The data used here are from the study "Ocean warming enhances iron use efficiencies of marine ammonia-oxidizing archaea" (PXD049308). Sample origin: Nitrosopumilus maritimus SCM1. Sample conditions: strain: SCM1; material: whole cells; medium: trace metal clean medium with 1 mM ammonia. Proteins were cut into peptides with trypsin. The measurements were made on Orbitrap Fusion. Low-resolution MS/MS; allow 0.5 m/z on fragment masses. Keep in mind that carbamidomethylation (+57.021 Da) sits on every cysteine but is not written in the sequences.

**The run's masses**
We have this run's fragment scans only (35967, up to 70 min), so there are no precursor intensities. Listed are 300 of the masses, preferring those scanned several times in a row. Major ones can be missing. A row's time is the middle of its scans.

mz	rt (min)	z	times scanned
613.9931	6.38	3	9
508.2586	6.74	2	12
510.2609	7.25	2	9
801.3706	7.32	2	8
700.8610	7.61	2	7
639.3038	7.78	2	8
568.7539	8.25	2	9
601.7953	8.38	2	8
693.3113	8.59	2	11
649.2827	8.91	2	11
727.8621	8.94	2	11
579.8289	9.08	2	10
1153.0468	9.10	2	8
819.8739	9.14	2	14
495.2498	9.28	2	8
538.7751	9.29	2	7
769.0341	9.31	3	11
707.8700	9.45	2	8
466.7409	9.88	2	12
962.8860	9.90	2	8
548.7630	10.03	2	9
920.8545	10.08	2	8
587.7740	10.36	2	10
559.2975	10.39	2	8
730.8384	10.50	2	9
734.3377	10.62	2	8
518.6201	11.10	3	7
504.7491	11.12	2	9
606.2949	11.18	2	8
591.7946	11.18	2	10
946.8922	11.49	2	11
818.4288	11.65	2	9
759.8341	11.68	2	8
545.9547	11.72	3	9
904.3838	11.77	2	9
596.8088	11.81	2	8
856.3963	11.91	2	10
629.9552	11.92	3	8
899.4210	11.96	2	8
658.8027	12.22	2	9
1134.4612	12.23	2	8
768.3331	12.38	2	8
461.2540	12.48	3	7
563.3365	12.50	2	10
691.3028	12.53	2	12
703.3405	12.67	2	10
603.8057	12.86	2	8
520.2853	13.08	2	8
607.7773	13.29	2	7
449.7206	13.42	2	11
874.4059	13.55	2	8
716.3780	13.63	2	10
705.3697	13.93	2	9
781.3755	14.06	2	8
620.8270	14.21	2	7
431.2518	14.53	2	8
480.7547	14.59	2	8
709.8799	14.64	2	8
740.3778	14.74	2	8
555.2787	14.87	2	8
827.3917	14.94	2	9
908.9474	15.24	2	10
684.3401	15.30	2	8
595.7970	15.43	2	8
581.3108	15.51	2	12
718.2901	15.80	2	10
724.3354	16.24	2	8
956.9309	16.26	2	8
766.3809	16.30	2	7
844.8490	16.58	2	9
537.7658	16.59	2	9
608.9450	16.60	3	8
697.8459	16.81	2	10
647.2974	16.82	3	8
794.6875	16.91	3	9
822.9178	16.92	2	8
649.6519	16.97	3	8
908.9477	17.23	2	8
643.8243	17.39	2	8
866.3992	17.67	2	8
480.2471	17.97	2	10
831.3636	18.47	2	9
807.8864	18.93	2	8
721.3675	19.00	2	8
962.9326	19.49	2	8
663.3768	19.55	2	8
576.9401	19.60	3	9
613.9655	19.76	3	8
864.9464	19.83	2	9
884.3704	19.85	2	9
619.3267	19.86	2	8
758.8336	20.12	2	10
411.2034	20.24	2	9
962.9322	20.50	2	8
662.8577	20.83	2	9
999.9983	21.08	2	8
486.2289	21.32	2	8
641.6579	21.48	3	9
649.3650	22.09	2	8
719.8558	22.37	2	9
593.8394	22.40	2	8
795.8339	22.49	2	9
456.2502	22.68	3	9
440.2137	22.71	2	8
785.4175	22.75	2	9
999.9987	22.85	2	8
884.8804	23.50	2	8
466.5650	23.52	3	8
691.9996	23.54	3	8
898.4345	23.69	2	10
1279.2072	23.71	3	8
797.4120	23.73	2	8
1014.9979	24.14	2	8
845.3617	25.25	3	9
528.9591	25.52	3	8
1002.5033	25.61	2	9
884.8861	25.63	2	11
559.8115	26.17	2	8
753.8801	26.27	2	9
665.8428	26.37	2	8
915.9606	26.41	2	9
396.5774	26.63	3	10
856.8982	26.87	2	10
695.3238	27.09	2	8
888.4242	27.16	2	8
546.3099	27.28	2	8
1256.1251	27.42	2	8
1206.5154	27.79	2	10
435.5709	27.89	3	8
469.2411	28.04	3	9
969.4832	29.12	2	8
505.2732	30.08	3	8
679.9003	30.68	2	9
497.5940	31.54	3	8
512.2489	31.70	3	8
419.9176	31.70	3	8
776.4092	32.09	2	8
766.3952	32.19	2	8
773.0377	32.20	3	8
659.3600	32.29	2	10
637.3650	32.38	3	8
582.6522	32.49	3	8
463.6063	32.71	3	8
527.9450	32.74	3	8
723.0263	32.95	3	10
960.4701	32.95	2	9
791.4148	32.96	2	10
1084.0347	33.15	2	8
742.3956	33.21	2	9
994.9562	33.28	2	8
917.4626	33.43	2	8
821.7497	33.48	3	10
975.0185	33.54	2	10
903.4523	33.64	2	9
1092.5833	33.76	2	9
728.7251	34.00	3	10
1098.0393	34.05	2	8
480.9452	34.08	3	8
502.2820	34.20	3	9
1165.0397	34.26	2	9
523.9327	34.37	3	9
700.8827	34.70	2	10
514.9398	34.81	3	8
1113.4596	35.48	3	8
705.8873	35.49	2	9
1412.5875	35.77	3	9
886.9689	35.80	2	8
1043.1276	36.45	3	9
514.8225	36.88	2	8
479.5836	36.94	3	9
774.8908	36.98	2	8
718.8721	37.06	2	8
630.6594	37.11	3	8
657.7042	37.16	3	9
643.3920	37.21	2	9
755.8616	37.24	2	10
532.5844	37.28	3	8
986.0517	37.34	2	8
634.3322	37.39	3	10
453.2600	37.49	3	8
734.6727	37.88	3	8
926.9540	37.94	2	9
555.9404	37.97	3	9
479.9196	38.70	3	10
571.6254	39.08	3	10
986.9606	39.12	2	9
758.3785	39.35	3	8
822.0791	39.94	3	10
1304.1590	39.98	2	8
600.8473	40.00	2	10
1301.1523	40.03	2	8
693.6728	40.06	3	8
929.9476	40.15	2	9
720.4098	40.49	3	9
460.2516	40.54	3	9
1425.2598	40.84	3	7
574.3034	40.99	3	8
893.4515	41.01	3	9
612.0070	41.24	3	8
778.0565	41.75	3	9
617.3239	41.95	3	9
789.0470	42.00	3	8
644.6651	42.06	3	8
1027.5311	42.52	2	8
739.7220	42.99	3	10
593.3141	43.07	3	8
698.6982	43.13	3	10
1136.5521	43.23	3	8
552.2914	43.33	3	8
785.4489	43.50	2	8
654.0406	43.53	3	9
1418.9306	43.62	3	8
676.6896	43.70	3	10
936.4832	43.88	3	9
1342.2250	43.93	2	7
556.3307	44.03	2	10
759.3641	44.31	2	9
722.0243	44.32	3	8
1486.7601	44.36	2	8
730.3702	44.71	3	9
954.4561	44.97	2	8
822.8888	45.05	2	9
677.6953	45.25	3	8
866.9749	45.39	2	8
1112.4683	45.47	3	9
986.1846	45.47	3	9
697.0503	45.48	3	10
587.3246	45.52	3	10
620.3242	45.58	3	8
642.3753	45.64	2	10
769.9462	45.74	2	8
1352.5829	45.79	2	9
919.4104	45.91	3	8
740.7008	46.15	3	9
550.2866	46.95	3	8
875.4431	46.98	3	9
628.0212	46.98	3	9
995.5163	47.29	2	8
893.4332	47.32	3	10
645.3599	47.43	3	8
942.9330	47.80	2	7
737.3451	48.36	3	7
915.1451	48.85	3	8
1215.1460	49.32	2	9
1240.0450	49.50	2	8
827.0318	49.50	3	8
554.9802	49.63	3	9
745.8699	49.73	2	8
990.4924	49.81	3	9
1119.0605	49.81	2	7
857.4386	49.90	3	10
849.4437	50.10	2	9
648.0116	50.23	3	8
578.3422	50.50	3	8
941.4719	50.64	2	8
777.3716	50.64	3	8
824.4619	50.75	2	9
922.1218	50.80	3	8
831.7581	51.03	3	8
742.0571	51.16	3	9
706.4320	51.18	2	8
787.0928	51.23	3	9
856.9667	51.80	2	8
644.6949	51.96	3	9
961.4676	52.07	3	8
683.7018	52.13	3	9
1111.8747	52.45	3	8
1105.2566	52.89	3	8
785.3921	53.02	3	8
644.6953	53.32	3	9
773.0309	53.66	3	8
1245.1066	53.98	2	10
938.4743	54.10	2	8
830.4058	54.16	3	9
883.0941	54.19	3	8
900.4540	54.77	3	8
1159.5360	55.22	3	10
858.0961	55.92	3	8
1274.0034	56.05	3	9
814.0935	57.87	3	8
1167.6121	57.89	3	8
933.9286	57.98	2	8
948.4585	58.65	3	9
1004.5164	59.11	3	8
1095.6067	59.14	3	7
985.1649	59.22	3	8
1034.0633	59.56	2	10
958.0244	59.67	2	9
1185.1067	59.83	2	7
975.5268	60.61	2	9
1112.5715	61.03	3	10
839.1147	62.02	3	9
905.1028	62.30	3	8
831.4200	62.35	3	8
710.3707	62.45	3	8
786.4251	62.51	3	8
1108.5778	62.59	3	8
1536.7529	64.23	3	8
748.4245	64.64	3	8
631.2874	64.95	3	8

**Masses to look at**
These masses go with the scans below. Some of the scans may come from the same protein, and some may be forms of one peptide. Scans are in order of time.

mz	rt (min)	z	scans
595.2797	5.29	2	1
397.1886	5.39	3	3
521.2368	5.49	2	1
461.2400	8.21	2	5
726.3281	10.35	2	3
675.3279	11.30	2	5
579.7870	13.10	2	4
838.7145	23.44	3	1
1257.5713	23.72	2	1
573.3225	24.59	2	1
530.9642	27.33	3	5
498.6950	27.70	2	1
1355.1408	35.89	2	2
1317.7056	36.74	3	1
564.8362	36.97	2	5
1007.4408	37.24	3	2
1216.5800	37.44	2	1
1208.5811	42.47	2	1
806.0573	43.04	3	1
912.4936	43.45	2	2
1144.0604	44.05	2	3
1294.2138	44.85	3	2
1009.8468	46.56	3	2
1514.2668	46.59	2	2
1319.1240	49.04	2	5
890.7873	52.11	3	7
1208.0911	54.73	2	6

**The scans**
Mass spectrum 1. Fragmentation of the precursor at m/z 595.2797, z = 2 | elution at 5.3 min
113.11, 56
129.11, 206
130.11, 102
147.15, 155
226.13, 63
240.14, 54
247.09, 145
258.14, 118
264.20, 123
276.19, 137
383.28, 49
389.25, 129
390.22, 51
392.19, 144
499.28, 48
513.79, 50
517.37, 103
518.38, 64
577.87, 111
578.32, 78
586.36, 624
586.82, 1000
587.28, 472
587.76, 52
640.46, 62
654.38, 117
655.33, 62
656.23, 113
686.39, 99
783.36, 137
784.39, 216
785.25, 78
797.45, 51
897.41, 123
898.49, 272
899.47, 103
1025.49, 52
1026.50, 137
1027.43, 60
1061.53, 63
Fragment annotation:
147.15,y1
276.19,y2
389.25,y3
517.37,y4
654.38,y5
898.49,y7
1061.53,y8
129.11,y1-H2O
258.14,y2-H2O
499.28,y4-H2O
383.28,y6-H2O^2
656.23,b5-NH3
784.39,b6-NH3
897.41,b7-NH3
1025.49,b8-H2O
1026.50,b8-NH3
264.20,a2
392.19,y6^2 or b6-H2O^2
783.36,y6 or b6-H2O
586.36,precursor-H2O^2
785.25,b6-NH3 iso1
899.47,y7 iso1
1027.43,b8-NH3 iso1
First choice: QYDEHQIEK
Confidence: 99%
Lower-ranked matches: none close

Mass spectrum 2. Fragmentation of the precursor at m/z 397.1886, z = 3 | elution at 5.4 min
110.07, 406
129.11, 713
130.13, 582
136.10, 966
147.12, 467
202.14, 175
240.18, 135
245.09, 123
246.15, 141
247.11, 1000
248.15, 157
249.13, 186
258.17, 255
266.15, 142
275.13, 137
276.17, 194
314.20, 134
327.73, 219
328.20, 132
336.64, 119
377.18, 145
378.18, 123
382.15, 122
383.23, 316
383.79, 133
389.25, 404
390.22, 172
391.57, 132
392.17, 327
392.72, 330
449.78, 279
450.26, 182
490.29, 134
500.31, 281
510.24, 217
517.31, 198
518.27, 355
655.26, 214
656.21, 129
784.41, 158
Same neutral mass as scan 1, in a different charge state and at about the same time. The peaks in common include that scan's y1, y2, y3 and y4.
Fragment annotation:
147.12,y1
276.17,y2
389.25,y3
517.31,y4
327.73,y5^2
392.17,y6^2
449.78,y7^2
129.11,y1-H2O
258.17,y2-H2O
275.13,b2-NH3
655.26,b5-H2O
110.07,imm H
136.10,imm Y
First choice: QYDEHQIEK
Confidence: 99%
Lower-ranked matches: none close

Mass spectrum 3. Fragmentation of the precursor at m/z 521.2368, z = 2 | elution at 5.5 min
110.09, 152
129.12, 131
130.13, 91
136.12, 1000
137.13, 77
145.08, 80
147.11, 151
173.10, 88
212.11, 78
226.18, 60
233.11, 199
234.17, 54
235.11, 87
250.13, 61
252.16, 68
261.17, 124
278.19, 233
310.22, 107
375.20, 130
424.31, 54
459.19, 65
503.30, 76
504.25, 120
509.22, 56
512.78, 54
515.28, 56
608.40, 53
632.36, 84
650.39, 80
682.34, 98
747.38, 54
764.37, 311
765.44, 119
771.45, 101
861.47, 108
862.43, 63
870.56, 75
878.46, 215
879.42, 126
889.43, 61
Fragment annotation:
147.11,y1
310.22,y2
424.31,y3
650.39,y5
764.37,y6
878.46,y7
278.19,b2
129.12,y1-H2O
632.36,y5-H2O
747.38,y6-NH3
861.47,y7-NH3
261.17,b2-NH3
375.20,b3-NH3
250.13,a2
504.25,b4-NH3 or y4-NH3
765.44,y6 iso1
862.43,y7-NH3 iso1
879.42,y7 iso1
First choice: YNNEPNYK
Confidence: 99%
Lower-ranked matches: none close

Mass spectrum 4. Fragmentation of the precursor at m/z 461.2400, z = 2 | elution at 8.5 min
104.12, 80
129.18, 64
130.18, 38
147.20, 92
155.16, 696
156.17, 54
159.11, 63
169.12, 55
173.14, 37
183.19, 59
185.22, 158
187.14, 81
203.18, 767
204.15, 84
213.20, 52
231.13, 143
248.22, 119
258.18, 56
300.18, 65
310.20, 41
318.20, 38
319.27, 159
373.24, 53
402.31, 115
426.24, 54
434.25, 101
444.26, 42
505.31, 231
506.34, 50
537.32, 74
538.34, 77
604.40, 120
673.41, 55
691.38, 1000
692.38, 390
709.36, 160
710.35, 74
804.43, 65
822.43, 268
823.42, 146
Fragment annotation:
147.20,y1
248.22,y2
319.27,y3
434.25,y4
505.31,y5
604.40,y6
691.38,y7
822.43,y8
231.13,b2
318.20,b3
129.18,y1-H2O
673.41,y7-H2O
804.43,y8-H2O
213.20,b2-H2O
300.18,b3-H2O
203.18,a2
104.12,imm M
506.34,y5 iso1
692.38,y7 iso1
823.42,y8 iso1
First choice: VMSVADATK
Confidence: 99%
Lower-ranked matches: none close

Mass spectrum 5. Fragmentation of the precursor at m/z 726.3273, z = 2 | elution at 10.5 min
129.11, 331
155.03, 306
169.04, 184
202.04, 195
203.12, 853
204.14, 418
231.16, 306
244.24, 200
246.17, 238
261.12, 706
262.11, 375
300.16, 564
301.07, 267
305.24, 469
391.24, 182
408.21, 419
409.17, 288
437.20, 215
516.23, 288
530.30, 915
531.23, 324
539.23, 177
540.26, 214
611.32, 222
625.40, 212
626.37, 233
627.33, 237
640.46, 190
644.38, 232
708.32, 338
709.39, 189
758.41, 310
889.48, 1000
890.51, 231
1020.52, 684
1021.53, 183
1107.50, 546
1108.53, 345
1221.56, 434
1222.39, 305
Fragment annotation:
305.24,y3
530.30,y5
644.38,y6
758.41,y7
889.48,y8
1020.52,y9
1107.50,y10
1221.56,y11
611.32,y11^2
231.16,b2
129.11,y1-H2O
626.37,y6-H2O
627.33,y6-NH3
203.12,a2
531.23,y5 iso1
890.51,y8 iso1
1021.53,y9 iso1
1108.53,y10 iso1
1222.39,y11 iso1
First choice: VMNSMMNNPQTGK
Confidence: 99%
Lower-ranked matches: none close

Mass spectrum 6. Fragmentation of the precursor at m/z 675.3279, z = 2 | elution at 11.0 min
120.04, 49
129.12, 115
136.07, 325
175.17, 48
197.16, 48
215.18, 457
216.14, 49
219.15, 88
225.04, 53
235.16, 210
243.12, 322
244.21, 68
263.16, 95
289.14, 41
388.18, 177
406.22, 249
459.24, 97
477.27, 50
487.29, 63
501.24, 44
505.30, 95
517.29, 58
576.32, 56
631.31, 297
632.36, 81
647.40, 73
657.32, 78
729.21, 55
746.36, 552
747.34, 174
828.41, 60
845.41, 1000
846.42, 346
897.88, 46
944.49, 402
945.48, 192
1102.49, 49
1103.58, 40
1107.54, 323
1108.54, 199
Fragment annotation:
175.17,y1
289.14,y2
517.29,y4
631.31,y5
746.36,y6
845.41,y7
944.49,y8
1107.54,y9
243.12,b2
406.22,b3
505.30,b4
828.41,y7-NH3
225.04,b2-H2O
388.18,b3-H2O
487.29,b4-H2O
215.18,a2
477.27,a4
576.32,a5
136.07,imm Y
632.36,y5 iso1
747.34,y6 iso1
846.42,y7 iso1
945.48,y8 iso1
1108.54,y9 iso1
First choice: EIYVVDNNNNR
Confidence: 99%
Lower-ranked matches: none close

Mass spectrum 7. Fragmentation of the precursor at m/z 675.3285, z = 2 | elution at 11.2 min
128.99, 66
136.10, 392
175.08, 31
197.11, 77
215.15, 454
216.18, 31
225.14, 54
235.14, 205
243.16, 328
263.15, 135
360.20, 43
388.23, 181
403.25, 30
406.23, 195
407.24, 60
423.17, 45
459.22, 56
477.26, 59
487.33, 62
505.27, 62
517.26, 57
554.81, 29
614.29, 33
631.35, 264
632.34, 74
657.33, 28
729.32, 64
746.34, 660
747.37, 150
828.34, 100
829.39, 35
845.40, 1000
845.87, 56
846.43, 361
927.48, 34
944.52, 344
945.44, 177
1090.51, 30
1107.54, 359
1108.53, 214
Same precursor as scan 6 and at about the same time. Recurring here: that scan's b4, y1, y4, y5, y6, y7, y8 and y9.
Fragment annotation:
175.08,y1
403.25,y3
517.26,y4
631.35,y5
746.34,y6
845.40,y7
423.17,y7^2
944.52,y8
1107.54,y9
243.16,b2
406.23,b3
505.27,b4
614.29,y5-NH3
729.32,y6-NH3
828.34,y7-NH3
927.48,y8-NH3
1090.51,y9-NH3
225.14,b2-H2O
388.23,b3-H2O
487.33,b4-H2O
215.15,a2
477.26,a4
136.10,imm Y
407.24,b3 iso1
632.34,y5 iso1
747.37,y6 iso1
829.39,y7-NH3 iso1
945.44,y8 iso1
1108.53,y9 iso1
First choice: EIYVVDNNNNR
Confidence: 99%
Lower-ranked matches: none close

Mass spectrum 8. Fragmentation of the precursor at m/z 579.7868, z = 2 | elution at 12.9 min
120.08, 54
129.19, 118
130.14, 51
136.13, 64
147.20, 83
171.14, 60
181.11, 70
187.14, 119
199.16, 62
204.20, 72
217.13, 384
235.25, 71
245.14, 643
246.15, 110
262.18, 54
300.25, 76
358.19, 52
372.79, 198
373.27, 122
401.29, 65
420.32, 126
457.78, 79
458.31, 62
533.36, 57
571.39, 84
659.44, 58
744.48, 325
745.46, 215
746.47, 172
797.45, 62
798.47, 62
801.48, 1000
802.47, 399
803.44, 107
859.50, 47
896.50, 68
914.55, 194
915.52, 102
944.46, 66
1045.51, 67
Fragment annotation:
147.20,y1
204.20,y2
420.32,y4
533.36,y5
744.48,y7
372.79,y7^2
801.48,y8
401.29,y8^2
914.55,y9
457.78,y9^2
245.14,b2
358.19,b3
129.19,y1-H2O
187.14,y2-NH3
896.50,y9-H2O
217.13,a2
798.47,a8
802.47,y8 iso1
915.52,y9 iso1
First choice: DEIGPNLSEGK
Confidence: 99%
Lower-ranked matches: none close

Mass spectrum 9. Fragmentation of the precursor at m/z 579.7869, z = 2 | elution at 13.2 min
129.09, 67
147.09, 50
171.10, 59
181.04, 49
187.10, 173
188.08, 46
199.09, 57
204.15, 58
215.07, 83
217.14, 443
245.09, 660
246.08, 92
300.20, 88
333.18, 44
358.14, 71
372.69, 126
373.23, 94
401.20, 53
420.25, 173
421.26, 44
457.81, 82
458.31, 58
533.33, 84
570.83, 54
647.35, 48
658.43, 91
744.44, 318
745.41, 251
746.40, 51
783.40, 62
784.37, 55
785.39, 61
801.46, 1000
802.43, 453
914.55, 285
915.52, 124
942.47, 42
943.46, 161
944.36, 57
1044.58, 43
Same precursor as scan 8 and at about the same time. The peaks in common include that scan's y4, y5, y7, y7^2, y8, y8^2, y9 and y9^2.
Fragment annotation:
147.09,y1
204.15,y2
333.18,y3
420.25,y4
533.33,y5
647.35,y6
744.44,y7
372.69,y7^2
801.46,y8
401.20,y8^2
914.55,y9
457.81,y9^2
245.09,b2
358.14,b3
129.09,y1-H2O
187.10,y2-NH3
783.40,y8-H2O
217.14,a2
570.83,precursor-H2O^2
421.26,y4 iso1
802.43,y8 iso1
915.52,y9 iso1
First choice: DEIGPNLSEGK
Confidence: 99%
Lower-ranked matches: none close

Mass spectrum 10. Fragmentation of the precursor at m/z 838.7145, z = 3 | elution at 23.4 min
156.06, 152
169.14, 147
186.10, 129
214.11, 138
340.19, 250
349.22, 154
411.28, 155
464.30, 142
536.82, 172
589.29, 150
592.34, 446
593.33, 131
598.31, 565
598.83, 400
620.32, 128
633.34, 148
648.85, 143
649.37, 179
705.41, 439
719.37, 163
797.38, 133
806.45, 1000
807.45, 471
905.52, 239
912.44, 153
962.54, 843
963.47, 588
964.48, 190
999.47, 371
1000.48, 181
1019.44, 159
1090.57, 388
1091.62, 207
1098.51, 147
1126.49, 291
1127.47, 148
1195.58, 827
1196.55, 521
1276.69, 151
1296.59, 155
Fragment annotation:
349.22,y3
464.30,y4
592.34,y5
705.41,y6
806.45,y7
905.52,y8
962.54,y9
1090.57,y10
719.37,b8
1126.49,b11
620.32,b12^2
1296.59,b13
648.85,b13^2
1098.51,a11
593.33,y5 iso1
807.45,y7 iso1
1091.62,y10 iso1
1127.47,b11 iso1
First choice: LGSSDSGDDEYLGGAQGVTIQDSSR
Confidence: 99%
Lower-ranked matches: none close

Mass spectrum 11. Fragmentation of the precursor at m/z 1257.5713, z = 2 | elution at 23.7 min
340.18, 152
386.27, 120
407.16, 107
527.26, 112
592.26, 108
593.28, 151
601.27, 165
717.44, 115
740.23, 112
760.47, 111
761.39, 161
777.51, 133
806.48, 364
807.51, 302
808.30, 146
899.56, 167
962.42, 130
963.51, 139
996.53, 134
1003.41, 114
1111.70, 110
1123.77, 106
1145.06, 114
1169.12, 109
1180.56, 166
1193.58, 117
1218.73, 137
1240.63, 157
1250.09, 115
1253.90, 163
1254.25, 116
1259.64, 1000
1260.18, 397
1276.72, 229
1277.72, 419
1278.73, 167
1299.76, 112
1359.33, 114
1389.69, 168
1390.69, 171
The same neutral mass as scan 10, at another charge and at about the same time. The peaks in common include scan 10's y5, y7 and y9.
Fragment annotation:
592.26,y5
806.48,y7
962.42,y9
1218.73,y12
963.51,b10
First choice: LGSSDSGDDEYLGGAQGVTIQDSSR
Confidence: 60%
Lower-ranked matches: anything else (prob. 40%)

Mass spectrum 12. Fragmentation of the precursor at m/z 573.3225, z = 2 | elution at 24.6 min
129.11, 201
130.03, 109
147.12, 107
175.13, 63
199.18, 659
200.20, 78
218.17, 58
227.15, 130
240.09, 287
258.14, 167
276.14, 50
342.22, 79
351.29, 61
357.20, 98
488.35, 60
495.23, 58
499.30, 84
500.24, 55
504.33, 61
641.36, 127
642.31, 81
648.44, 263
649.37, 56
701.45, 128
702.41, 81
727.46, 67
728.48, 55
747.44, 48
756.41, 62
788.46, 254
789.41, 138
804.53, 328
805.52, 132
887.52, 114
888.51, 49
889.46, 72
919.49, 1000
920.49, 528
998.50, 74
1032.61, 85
Fragment annotation:
175.13,y1
488.35,y4
648.44,y5
747.44,y6
804.53,y7
919.49,y8
1032.61,y9
227.15,b2
342.22,b3
641.36,b6-NH3
199.18,a2
649.37,y5 iso1
805.52,y7 iso1
920.49,y8 iso1
First choice: LIDGVCTVIR
Confidence: 99%
Lower-ranked matches: none close

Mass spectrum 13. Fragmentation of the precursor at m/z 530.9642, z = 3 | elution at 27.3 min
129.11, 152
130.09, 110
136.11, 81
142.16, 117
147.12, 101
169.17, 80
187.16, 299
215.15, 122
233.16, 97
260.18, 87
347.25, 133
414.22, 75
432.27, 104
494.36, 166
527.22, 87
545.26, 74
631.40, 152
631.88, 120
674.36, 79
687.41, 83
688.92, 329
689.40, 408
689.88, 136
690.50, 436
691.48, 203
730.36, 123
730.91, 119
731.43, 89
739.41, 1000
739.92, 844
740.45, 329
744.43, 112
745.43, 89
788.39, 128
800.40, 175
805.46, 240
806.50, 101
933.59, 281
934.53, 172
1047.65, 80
Fragment annotation:
147.12,y1
260.18,y2
347.25,y3
494.36,y4
690.50,y6
805.46,y7
933.59,y8
631.40,y11^2
688.92,y12^2
739.41,y13^2
215.15,b2
545.26,b5
129.11,y1-H2O
527.22,b5-H2O
187.16,a2
691.48,y6 iso1
806.50,y7 iso1
934.53,y8 iso1
First choice: LTDNTIKDPVFSLK
Confidence: 99%
Lower-ranked matches: none close

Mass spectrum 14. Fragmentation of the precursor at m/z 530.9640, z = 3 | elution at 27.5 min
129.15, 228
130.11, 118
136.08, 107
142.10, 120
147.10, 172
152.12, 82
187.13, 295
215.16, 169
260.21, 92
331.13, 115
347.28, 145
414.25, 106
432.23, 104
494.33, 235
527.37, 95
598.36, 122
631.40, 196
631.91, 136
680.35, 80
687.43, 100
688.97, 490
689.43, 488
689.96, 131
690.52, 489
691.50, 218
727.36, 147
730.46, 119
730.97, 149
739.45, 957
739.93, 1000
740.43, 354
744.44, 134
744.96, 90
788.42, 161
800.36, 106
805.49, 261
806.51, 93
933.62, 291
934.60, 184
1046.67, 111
The same precursor as scan 13 and at about the same time. The peaks in common include scan 13's y3, y4, y6, y7, y8, y11^2, y12^2 and y13^2.
Fragment annotation:
147.10,y1
260.21,y2
347.28,y3
494.33,y4
690.52,y6
805.49,y7
933.62,y8
1046.67,y9
631.40,y11^2
688.97,y12^2
739.45,y13^2
215.16,b2
129.15,y1-H2O
788.42,y7-NH3
730.46,y13-H2O^2
527.37,b5-H2O
187.13,a2
691.50,y6 iso1
806.51,y7 iso1
934.60,y8 iso1
First choice: LTDNTIKDPVFSLK
Confidence: 99%
Lower-ranked matches: none close

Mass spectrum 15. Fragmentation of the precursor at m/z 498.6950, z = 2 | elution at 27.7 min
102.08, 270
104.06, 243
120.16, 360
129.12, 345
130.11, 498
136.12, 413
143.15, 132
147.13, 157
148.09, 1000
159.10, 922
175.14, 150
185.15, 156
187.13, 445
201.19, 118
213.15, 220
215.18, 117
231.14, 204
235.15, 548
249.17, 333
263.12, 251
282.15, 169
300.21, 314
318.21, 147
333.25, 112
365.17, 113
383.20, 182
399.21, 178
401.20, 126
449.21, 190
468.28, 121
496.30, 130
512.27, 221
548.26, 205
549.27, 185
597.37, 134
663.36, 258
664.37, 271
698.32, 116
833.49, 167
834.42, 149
Fragment annotation:
148.09,y1
249.17,y2
548.26,y5
263.12,b2
449.21,b3
130.11,y1-H2O
231.14,y2-H2O
318.21,y3-H2O
235.15,a2
159.10,imm W
First choice: MMWPDSTE
Confidence: 99%
Lower-ranked matches: none close

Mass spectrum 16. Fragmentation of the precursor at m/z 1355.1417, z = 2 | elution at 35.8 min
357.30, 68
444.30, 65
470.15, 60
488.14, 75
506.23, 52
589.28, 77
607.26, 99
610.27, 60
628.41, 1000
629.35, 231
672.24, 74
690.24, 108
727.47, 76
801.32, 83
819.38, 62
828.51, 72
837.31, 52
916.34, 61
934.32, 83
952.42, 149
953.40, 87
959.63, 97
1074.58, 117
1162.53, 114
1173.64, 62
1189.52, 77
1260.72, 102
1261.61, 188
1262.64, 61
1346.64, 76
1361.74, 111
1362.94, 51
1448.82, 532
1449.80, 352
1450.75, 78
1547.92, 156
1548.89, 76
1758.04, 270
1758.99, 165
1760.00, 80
Fragment annotation:
357.30,y3
444.30,y4
628.41,y6
727.47,y7
828.51,y8
959.63,y9
1074.58,y10
1173.64,y11
1260.72,y12
1361.74,y13
1448.82,y14
1547.92,y15
1758.04,y17
506.23,b5
607.26,b6
837.31,b8
952.42,b9
1162.53,b11
1261.61,b12
610.27,y6-H2O
488.14,b5-H2O
589.28,b6-H2O
690.24,b7-H2O
819.38,b8-H2O
934.32,b9-H2O
629.35,y6 iso1
953.40,b9 iso1
1262.64,b12 iso1
1362.94,y13 iso1
1449.80,y14 iso1
1548.89,y15 iso1
1758.99,y17 iso1
First choice: SDSTDTTEDPLVSTSVDMTVPSSPIK
Confidence: 99%
Lower-ranked matches: none close

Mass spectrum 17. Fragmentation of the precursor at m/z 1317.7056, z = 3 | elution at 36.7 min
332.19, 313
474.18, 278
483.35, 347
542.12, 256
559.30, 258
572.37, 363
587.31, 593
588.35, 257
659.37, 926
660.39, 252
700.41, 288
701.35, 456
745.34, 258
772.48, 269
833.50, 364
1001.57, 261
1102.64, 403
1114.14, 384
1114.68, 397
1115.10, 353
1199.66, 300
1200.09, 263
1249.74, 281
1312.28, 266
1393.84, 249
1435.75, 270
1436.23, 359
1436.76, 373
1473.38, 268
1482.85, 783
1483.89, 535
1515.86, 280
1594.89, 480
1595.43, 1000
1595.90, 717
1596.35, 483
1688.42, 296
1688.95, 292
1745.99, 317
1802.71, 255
Fragment annotation:
572.37,y5
659.37,y6
772.48,y7
1102.64,y11
1482.85,y15
1114.14,y22^2
1249.74,y25^2
833.50,y25^3
1515.86,y31^2
1594.89,y33^2
332.19,b3-H2O
559.30,b5-H2O
745.34,b7-H2O
1435.75,b15-H2O
1436.76,b15-NH3
1001.57,y10 or y20^2
660.39,y6 iso1
1483.89,y15 iso1
First choice: VYSINSVGTSSASSIATVKPESTTTPVALTASAISPSQIK
Confidence: 90%
Lower-ranked matches: none close

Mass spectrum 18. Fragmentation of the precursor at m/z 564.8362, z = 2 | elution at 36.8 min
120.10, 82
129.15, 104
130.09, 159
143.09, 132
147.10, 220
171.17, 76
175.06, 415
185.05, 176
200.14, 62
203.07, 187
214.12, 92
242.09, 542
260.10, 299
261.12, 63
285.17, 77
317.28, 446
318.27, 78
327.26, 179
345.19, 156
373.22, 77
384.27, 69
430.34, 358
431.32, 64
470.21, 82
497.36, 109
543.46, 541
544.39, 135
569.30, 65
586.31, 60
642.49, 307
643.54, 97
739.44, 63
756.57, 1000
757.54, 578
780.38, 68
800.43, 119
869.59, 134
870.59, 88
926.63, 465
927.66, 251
Fragment annotation:
147.10,y1
317.28,y3
430.34,y4
543.46,y5
642.49,y6
756.57,y7
869.59,y8
926.63,y9
203.07,b2
260.10,b3
373.22,b4
586.31,b6
129.15,y1-H2O
130.09,y1-NH3
739.44,y7-NH3
185.05,b2-H2O
242.09,b3-H2O
470.21,b5-NH3
569.30,b6-NH3
175.06,a2
345.19,a4
431.32,y4 iso1
544.39,y5 iso1
643.54,y6 iso1
757.54,y7 iso1
870.59,y8 iso1
927.66,y9 iso1
First choice: DSGLNVIIGLK
Confidence: 99%
Lower-ranked matches: none close

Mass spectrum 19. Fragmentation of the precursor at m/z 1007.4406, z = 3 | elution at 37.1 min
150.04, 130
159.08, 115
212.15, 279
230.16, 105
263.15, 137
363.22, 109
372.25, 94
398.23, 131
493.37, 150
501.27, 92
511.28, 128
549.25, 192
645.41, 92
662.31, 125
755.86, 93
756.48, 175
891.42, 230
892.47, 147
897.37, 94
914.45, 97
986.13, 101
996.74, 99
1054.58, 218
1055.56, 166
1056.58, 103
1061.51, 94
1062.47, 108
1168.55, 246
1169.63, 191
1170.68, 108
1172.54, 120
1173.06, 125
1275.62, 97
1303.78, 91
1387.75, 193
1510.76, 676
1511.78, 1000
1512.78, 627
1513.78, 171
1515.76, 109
Fragment annotation:
372.25,y3
501.27,y4
645.41,y6
897.37,y8
1062.47,b18^2
159.08,imm W
First choice: WFDDNYSQYSSIGQAVDFHDSGEPQK
Confidence: 60%
Lower-ranked matches: anything else (prob. 40%)

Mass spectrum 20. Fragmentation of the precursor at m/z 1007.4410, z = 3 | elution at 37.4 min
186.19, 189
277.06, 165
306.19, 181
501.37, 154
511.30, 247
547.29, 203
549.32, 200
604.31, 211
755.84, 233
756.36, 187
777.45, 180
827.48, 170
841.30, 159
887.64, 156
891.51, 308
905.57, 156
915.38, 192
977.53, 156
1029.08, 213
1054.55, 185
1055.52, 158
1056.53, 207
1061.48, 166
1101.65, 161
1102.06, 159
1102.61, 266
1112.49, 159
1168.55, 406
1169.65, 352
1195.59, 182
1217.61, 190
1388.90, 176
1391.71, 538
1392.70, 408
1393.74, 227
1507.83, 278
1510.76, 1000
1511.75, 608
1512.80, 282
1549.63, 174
Fragment annotation:
501.37,y4
841.30,b6
1056.53,b8
306.19,a2
First choice: WFDDNYSQYSSIGQAVDFHDSGEPQK
Confidence: 60%
Lower-ranked matches: anything else (prob. 40%)

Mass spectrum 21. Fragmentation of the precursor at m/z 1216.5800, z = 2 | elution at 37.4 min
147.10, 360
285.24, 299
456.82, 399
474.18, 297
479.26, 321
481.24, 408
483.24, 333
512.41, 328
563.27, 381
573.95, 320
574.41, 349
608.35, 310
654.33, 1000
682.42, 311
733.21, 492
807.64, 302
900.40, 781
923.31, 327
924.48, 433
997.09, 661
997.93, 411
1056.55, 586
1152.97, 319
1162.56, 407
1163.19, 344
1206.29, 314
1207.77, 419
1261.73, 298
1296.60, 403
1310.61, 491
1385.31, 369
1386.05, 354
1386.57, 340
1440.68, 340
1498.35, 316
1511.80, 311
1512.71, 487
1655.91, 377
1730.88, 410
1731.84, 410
Fragment annotation:
147.10,y1
654.33,y5
1310.61,y10
1730.88,y14
574.41,b5
1207.77,precursor-H2O^2
1731.84,y14 iso1
First choice: VLTM[Oxidation]IQDGTFNNEWISEYQK
Confidence: 90%
Lower-ranked matches: none close

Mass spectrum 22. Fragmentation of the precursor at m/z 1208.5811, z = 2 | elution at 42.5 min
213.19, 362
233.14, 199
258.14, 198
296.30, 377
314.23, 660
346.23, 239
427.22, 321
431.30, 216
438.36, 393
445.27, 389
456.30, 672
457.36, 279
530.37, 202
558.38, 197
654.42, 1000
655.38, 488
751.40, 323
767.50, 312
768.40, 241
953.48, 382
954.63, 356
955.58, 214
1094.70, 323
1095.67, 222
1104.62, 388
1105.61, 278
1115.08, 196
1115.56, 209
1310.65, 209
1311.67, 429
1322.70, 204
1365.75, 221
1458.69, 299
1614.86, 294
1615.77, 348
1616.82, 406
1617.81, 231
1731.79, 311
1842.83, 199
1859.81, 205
Relative to scan 21, the neutral mass is about 16.00 Da lighter. Recurring here: scan 21's y5 and y10. Moved by the same mass: scan 21's b5 to 558.38.
Fragment annotation:
438.36,y3
654.42,y5
767.50,y6
953.48,y7
1310.65,y10
1615.77,y13
213.19,b2
314.23,b3
445.27,b4
558.38,b5
258.14,y2-NH3
296.30,b3-H2O
427.22,b4-H2O
530.37,a5
655.38,y5 iso1
1616.82,y13 iso1
First choice: VLTMIQDGTFNNEWISEYQK
Confidence: 99%
Lower-ranked matches: none close

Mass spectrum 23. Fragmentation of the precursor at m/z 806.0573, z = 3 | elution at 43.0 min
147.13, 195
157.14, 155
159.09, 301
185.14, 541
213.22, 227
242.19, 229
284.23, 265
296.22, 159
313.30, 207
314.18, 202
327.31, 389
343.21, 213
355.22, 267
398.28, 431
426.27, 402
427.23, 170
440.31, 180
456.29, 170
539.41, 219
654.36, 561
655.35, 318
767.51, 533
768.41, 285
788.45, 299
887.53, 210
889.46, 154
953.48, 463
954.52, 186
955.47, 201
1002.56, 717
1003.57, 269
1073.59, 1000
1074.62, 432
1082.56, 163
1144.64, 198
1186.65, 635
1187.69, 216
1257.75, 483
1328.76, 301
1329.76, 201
The same neutral mass as scan 22, in a different charge state. Recurring here: that scan's b2, y5, y6 and y7.
Fragment annotation:
147.13,y1
284.23,y4^2
654.36,y5
767.51,y6
953.48,y7
1082.56,y8
213.22,b2
296.22,b3-H2O
185.14,a2
159.09,imm W
655.35,y5 iso1
768.41,y6 iso1
954.52,y7 iso1
First choice: VLTMIQDGTFNNEWISEYQK
Confidence: 90%
Lower-ranked matches: none close

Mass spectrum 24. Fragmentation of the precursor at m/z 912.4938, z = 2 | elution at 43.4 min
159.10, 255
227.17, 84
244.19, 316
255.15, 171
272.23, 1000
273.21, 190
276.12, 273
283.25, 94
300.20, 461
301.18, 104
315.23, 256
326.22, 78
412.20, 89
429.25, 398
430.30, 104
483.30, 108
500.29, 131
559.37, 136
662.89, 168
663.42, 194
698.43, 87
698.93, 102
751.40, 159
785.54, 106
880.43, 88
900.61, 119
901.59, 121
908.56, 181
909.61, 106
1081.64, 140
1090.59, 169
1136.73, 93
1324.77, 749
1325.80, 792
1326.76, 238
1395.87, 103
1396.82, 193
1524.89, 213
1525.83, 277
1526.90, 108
Fragment annotation:
244.19,y2
315.23,y3
559.37,y5
785.54,y7
900.61,y8
1324.77,y12
662.89,y12^2
1395.87,y13
698.43,y13^2
1524.89,y14
300.20,b2
429.25,b3
500.29,b4
1396.82,b12
227.17,y2-NH3
412.20,b3-NH3
483.30,b4-NH3
272.23,a2
430.30,b3 iso1
First choice: WIEAPNNVDLIMIAPK
Confidence: 99%
Lower-ranked matches: none close

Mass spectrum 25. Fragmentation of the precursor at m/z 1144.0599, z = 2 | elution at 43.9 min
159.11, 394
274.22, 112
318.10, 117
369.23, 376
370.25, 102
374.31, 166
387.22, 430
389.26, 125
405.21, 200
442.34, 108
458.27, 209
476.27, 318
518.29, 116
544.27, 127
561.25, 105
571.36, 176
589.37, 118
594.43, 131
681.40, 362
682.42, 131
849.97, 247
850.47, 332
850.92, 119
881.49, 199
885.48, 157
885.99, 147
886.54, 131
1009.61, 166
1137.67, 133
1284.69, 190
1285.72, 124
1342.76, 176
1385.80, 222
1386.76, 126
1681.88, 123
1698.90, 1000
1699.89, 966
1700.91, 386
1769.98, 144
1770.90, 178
Fragment annotation:
374.31,y3
594.43,y5
681.40,y6
881.49,y8
1009.61,y9
1137.67,y10
1284.69,y11
1385.80,y12
1698.90,y15
849.97,y15^2
1769.98,y16
387.22,b3
518.29,b4
589.37,b5
1681.88,y15-NH3
369.23,b3-H2O
571.36,b5-H2O
561.25,a5
885.48,y16^2 or b8-NH3
159.11,imm W
370.25,b3-H2O iso1
682.42,y6 iso1
1285.72,y11 iso1
1386.76,y12 iso1
1699.89,y15 iso1
1770.90,y16 iso1
First choice: LSWMAPSETFQQSISGYNIK
Confidence: 99%
Lower-ranked matches: none close

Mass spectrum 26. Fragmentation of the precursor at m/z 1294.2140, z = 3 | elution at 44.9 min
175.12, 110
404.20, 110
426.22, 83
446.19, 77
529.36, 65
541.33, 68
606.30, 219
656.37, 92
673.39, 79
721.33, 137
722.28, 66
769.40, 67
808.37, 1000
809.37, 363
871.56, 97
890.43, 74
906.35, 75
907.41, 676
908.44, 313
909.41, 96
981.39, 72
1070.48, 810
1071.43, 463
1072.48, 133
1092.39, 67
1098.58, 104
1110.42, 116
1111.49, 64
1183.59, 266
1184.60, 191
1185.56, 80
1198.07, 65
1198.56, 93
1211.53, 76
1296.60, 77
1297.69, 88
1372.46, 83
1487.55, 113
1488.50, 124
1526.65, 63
Fragment annotation:
175.12,y1
404.20,y3
606.30,y5
721.33,y6
808.37,y7
907.41,y8
1070.48,y9
1183.59,y10
1296.60,y11
871.56,y15^2
981.39,b10
1110.42,b11
1372.46,b13
1487.55,b14
890.43,y8-NH3
906.35,b9-H2O
1092.39,b11-H2O
722.28,y6 iso1
809.37,y7 iso1
908.44,y8 iso1
1071.43,y9 iso1
1111.49,b11 iso1
1184.60,y10 iso1
1488.50,b14 iso1
First choice: EFGSSGDDEGEFDDPSGLALNSENDLLYVSDSDNDR
Confidence: 90%
Lower-ranked matches: none close

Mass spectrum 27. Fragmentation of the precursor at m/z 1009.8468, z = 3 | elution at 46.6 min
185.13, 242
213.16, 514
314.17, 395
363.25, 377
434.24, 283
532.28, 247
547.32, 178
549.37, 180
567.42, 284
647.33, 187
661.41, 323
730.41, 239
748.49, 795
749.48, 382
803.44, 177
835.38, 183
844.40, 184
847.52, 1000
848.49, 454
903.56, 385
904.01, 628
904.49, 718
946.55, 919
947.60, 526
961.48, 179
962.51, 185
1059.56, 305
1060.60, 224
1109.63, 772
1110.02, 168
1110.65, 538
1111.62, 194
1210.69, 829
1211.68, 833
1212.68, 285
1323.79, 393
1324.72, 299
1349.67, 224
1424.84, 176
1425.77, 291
Fragment annotation:
363.25,y3
434.24,y4
547.32,y5
661.41,y6
748.49,y7
847.52,y8
946.55,y9
1109.63,y10
1210.69,y11
1323.79,y12
1424.84,y13
213.16,b2
314.17,b3
567.42,b6
1059.56,b10
549.37,b6-H2O
185.13,a2
730.41,b7 or y7-H2O
844.40,b17-H2O^2 or b17-NH3^2
749.48,y7 iso1
848.49,y8 iso1
947.60,y9 iso1
1060.60,b10 iso1
1324.72,y12 iso1
First choice: VLTPGVYDDVGSTNGQTLTYVVSNLATDK
Confidence: 99%
Lower-ranked matches: none close

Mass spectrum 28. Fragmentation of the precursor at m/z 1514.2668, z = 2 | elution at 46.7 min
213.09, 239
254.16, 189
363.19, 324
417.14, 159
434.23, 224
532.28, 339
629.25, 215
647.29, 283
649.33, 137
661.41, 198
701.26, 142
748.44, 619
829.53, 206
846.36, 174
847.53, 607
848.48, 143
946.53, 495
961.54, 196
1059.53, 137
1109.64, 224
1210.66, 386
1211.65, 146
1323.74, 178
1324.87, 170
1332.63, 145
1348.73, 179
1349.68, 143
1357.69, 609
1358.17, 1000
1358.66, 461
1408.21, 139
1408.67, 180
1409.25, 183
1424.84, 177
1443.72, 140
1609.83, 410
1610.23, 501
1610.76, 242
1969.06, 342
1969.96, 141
Same neutral mass as scan 27, at another charge and at about the same time. Recurring here: that scan's y6, y7, y8, y9, y10, y11, y12 and y13.
Fragment annotation:
363.19,y3
434.23,y4
661.41,y6
748.44,y7
847.53,y8
946.53,y9
1109.64,y10
1210.66,y11
1323.74,y12
1424.84,y13
1609.83,y15
1969.06,y19
1357.69,y26^2
1408.67,y27^2
213.09,b2
1059.53,b10
417.14,y4-NH3
829.53,y8-H2O
1348.73,y26-H2O^2
848.48,y8 iso1
1211.65,y11 iso1
1324.87,y12 iso1
1969.96,y19 iso1
First choice: VLTPGVYDDVGSTNGQTLTYVVSNLATDK
Confidence: 99%
Lower-ranked matches: none close

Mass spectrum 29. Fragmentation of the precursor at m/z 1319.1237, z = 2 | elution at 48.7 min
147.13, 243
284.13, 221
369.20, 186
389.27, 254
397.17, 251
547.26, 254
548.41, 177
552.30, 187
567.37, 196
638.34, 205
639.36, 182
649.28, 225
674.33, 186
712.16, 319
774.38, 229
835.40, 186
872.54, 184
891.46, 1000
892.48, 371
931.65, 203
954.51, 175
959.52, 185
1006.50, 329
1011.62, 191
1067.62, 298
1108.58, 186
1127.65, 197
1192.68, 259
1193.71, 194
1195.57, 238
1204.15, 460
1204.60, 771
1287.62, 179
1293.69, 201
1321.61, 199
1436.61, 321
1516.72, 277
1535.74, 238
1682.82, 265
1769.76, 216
Fragment annotation:
389.27,y3
552.30,y4
891.46,y7
1006.50,y8
1192.68,y10
1321.61,y11
1436.61,y12
1535.74,y13
1682.82,y14
1769.76,y15
1204.15,y22^2
649.28,y5-NH3
892.48,y7 iso1
1193.71,y10 iso1
First choice: TEPGELGLASFVDESVDPQNYVDR
Confidence: 90%
Lower-ranked matches: none close

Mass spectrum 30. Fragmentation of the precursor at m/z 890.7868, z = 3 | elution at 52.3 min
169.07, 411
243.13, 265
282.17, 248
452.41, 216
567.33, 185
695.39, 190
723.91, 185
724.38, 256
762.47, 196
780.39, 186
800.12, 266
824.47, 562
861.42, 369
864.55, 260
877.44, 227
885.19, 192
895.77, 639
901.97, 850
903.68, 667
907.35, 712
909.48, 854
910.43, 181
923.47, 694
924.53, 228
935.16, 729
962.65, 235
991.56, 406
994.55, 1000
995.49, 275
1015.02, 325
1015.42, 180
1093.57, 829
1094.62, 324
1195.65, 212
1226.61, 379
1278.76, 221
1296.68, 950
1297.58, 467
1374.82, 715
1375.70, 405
Fragment annotation:
452.41,y4
567.33,y5
695.39,y6
824.47,y7
923.47,y8
994.55,y9
1093.57,y10
1374.82,y13
762.47,b6
877.44,b7
991.56,b8
1195.65,b10
1296.68,b11
1278.76,b11-H2O
723.91,b13-H2O^2
780.39,b14-H2O^2
885.19,precursor-H2O^3
924.53,y8 iso1
995.49,y9 iso1
1094.62,y10 iso1
1297.58,b11 iso1
1375.70,y13 iso1
First choice: VRETYLDNFGTPAIVAVEQDFTGK
Confidence: 99%
Lower-ranked matches: none close

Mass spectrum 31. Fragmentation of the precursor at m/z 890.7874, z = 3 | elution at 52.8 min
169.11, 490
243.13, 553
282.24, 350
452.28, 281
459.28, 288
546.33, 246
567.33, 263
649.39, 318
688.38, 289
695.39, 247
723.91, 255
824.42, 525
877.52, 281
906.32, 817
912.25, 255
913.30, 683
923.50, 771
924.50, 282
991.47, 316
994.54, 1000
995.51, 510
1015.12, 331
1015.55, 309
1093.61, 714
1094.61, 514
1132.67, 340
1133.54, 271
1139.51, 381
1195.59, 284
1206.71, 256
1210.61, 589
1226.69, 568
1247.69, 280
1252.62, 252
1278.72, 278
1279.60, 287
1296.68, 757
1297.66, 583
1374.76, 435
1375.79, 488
The same precursor as scan 30 and at about the same time. Recurring here: scan 30's y4, y5, y6, y7, y8, y9, y10 and y13.
Fragment annotation:
452.28,y4
567.33,y5
695.39,y6
824.42,y7
923.50,y8
994.54,y9
1093.61,y10
1206.71,y11
1374.76,y13
649.39,b5
877.52,b7
991.47,b8
1195.59,b10
1296.68,b11
1278.72,b11-H2O
1279.60,b11-NH3
723.91,b13-H2O^2
924.50,y8 iso1
995.51,y9 iso1
1094.61,y10 iso1
1297.66,b11 iso1
First choice: VRETYLDNFGTPAIVAVEQDFTGK
Confidence: 99%
Lower-ranked matches: none close

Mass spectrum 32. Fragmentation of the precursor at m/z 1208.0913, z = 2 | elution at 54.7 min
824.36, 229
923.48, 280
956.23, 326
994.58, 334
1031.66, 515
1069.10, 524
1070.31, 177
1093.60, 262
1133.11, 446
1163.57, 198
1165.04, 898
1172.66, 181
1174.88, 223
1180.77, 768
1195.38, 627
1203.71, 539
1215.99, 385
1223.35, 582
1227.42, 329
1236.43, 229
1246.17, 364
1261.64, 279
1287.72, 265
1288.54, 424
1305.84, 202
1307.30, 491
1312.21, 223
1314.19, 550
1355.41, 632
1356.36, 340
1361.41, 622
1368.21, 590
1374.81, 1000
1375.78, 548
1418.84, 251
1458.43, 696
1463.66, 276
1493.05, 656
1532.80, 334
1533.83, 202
Compared with scan 30, this peptide measures about 255.17 Da lighter. Recurring here: scan 30's y7, y9, y10 and y13.
Fragment annotation:
824.36,y7
994.58,y9
1093.60,y10
1374.81,y13
1532.80,y15
923.48,y8 or b8-NH3
1375.78,y13 iso1
1533.83,y15 iso1
First choice: ETYLDNFGTPAIVAVEQDFTGK
Confidence: 90%
Lower-ranked matches: none close

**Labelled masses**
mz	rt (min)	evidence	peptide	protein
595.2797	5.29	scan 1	QYDEHQIEK	ilvC
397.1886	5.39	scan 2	QYDEHQIEK	ilvC
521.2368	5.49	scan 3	YNNEPNYK	Fibronectin type III domain protein (A9A3L1)
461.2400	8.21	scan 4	VMSVADATK	ilvC
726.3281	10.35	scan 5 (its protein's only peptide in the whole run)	VMNSMMNNPQTGK	Uncharacterized protein (A9A5P5) (rests on one peptide)
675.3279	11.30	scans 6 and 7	EIYVVDNNNNR	Fibronectin type III domain protein (A9A3L1)
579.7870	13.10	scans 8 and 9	DEIGPNLSEGK	ilvC
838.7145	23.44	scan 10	LGSSDSGDDEYLGGAQGVTIQDSSR	Fibronectin type III domain protein (A9A3L1)
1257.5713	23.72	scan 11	LGSSDSGDDEYLGGAQGVTIQDSSR (uncertain)	Fibronectin type III domain protein (A9A3L1), if the peptide is right
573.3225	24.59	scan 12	LIDGVCTVIR	Fibronectin type III domain protein (A9A3L1)
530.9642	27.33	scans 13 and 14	LTDNTIKDPVFSLK	Fibronectin type III domain protein (A9A3L1)
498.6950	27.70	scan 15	MMWPDSTE	ilvC
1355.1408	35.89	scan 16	SDSTDTTEDPLVSTSVDMTVPSSPIK	Fibronectin type III domain protein (A9A3L1)
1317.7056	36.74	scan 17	VYSINSVGTSSASSIATVKPESTTTPVALTASAISPSQIK	Fibronectin type III domain protein (A9A3L1)
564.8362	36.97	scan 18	DSGLNVIIGLK	ilvC
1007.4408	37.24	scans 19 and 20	WFDDNYSQYSSIGQAVDFHDSGEPQK (uncertain)	Fibronectin type III domain protein (A9A3L1), if the peptide is right
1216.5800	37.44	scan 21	VLTM[Oxidation]IQDGTFNNEWISEYQK	ilvC
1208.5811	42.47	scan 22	VLTMIQDGTFNNEWISEYQK	ilvC
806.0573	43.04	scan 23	VLTMIQDGTFNNEWISEYQK	ilvC
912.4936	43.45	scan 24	WIEAPNNVDLIMIAPK	ilvC
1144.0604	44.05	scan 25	LSWMAPSETFQQSISGYNIK	Fibronectin type III domain protein (A9A3L1)
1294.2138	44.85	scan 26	EFGSSGDDEGEFDDPSGLALNSENDLLYVSDSDNDR	Fibronectin type III domain protein (A9A3L1)
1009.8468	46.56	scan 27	VLTPGVYDDVGSTNGQTLTYVVSNLATDK	Fibronectin type III domain protein (A9A3L1)
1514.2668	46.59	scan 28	VLTPGVYDDVGSTNGQTLTYVVSNLATDK	Fibronectin type III domain protein (A9A3L1)
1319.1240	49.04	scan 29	TEPGELGLASFVDESVDPQNYVDR	Fibronectin type III domain protein (A9A3L1)
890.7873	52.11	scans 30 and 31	VRETYLDNFGTPAIVAVEQDFTGK	ilvC
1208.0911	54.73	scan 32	ETYLDNFGTPAIVAVEQDFTGK	ilvC

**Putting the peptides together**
- Scans 1, 2, 4, 8, 9, 15, 18, 21, 22, 23, 24, 30, 31 and 32: 9 peptides of Ketol-acid reductoisomerase (NADP(+)) (ilvC, A9A2E4). These scans cover residues 38-48, 64-72, 92-102, 116-131, 137-160, 278-297, 309-317 and 325-332 of its 332 residues.
- Scans 3, 6, 7, 10, 12, 13, 14, 16, 17, 25, 26, 27, 28 and 29: 11 peptides of Fibronectin type III domain protein (Nmar_1047, A9A3L1). These scans cover residues 42-52, 130-154, 240-275, 428-487, 489-517, 544-569, 684-697, 769-800 and 888-897 of its 903 residues. Scans 11, 19 and 20 may belong here too.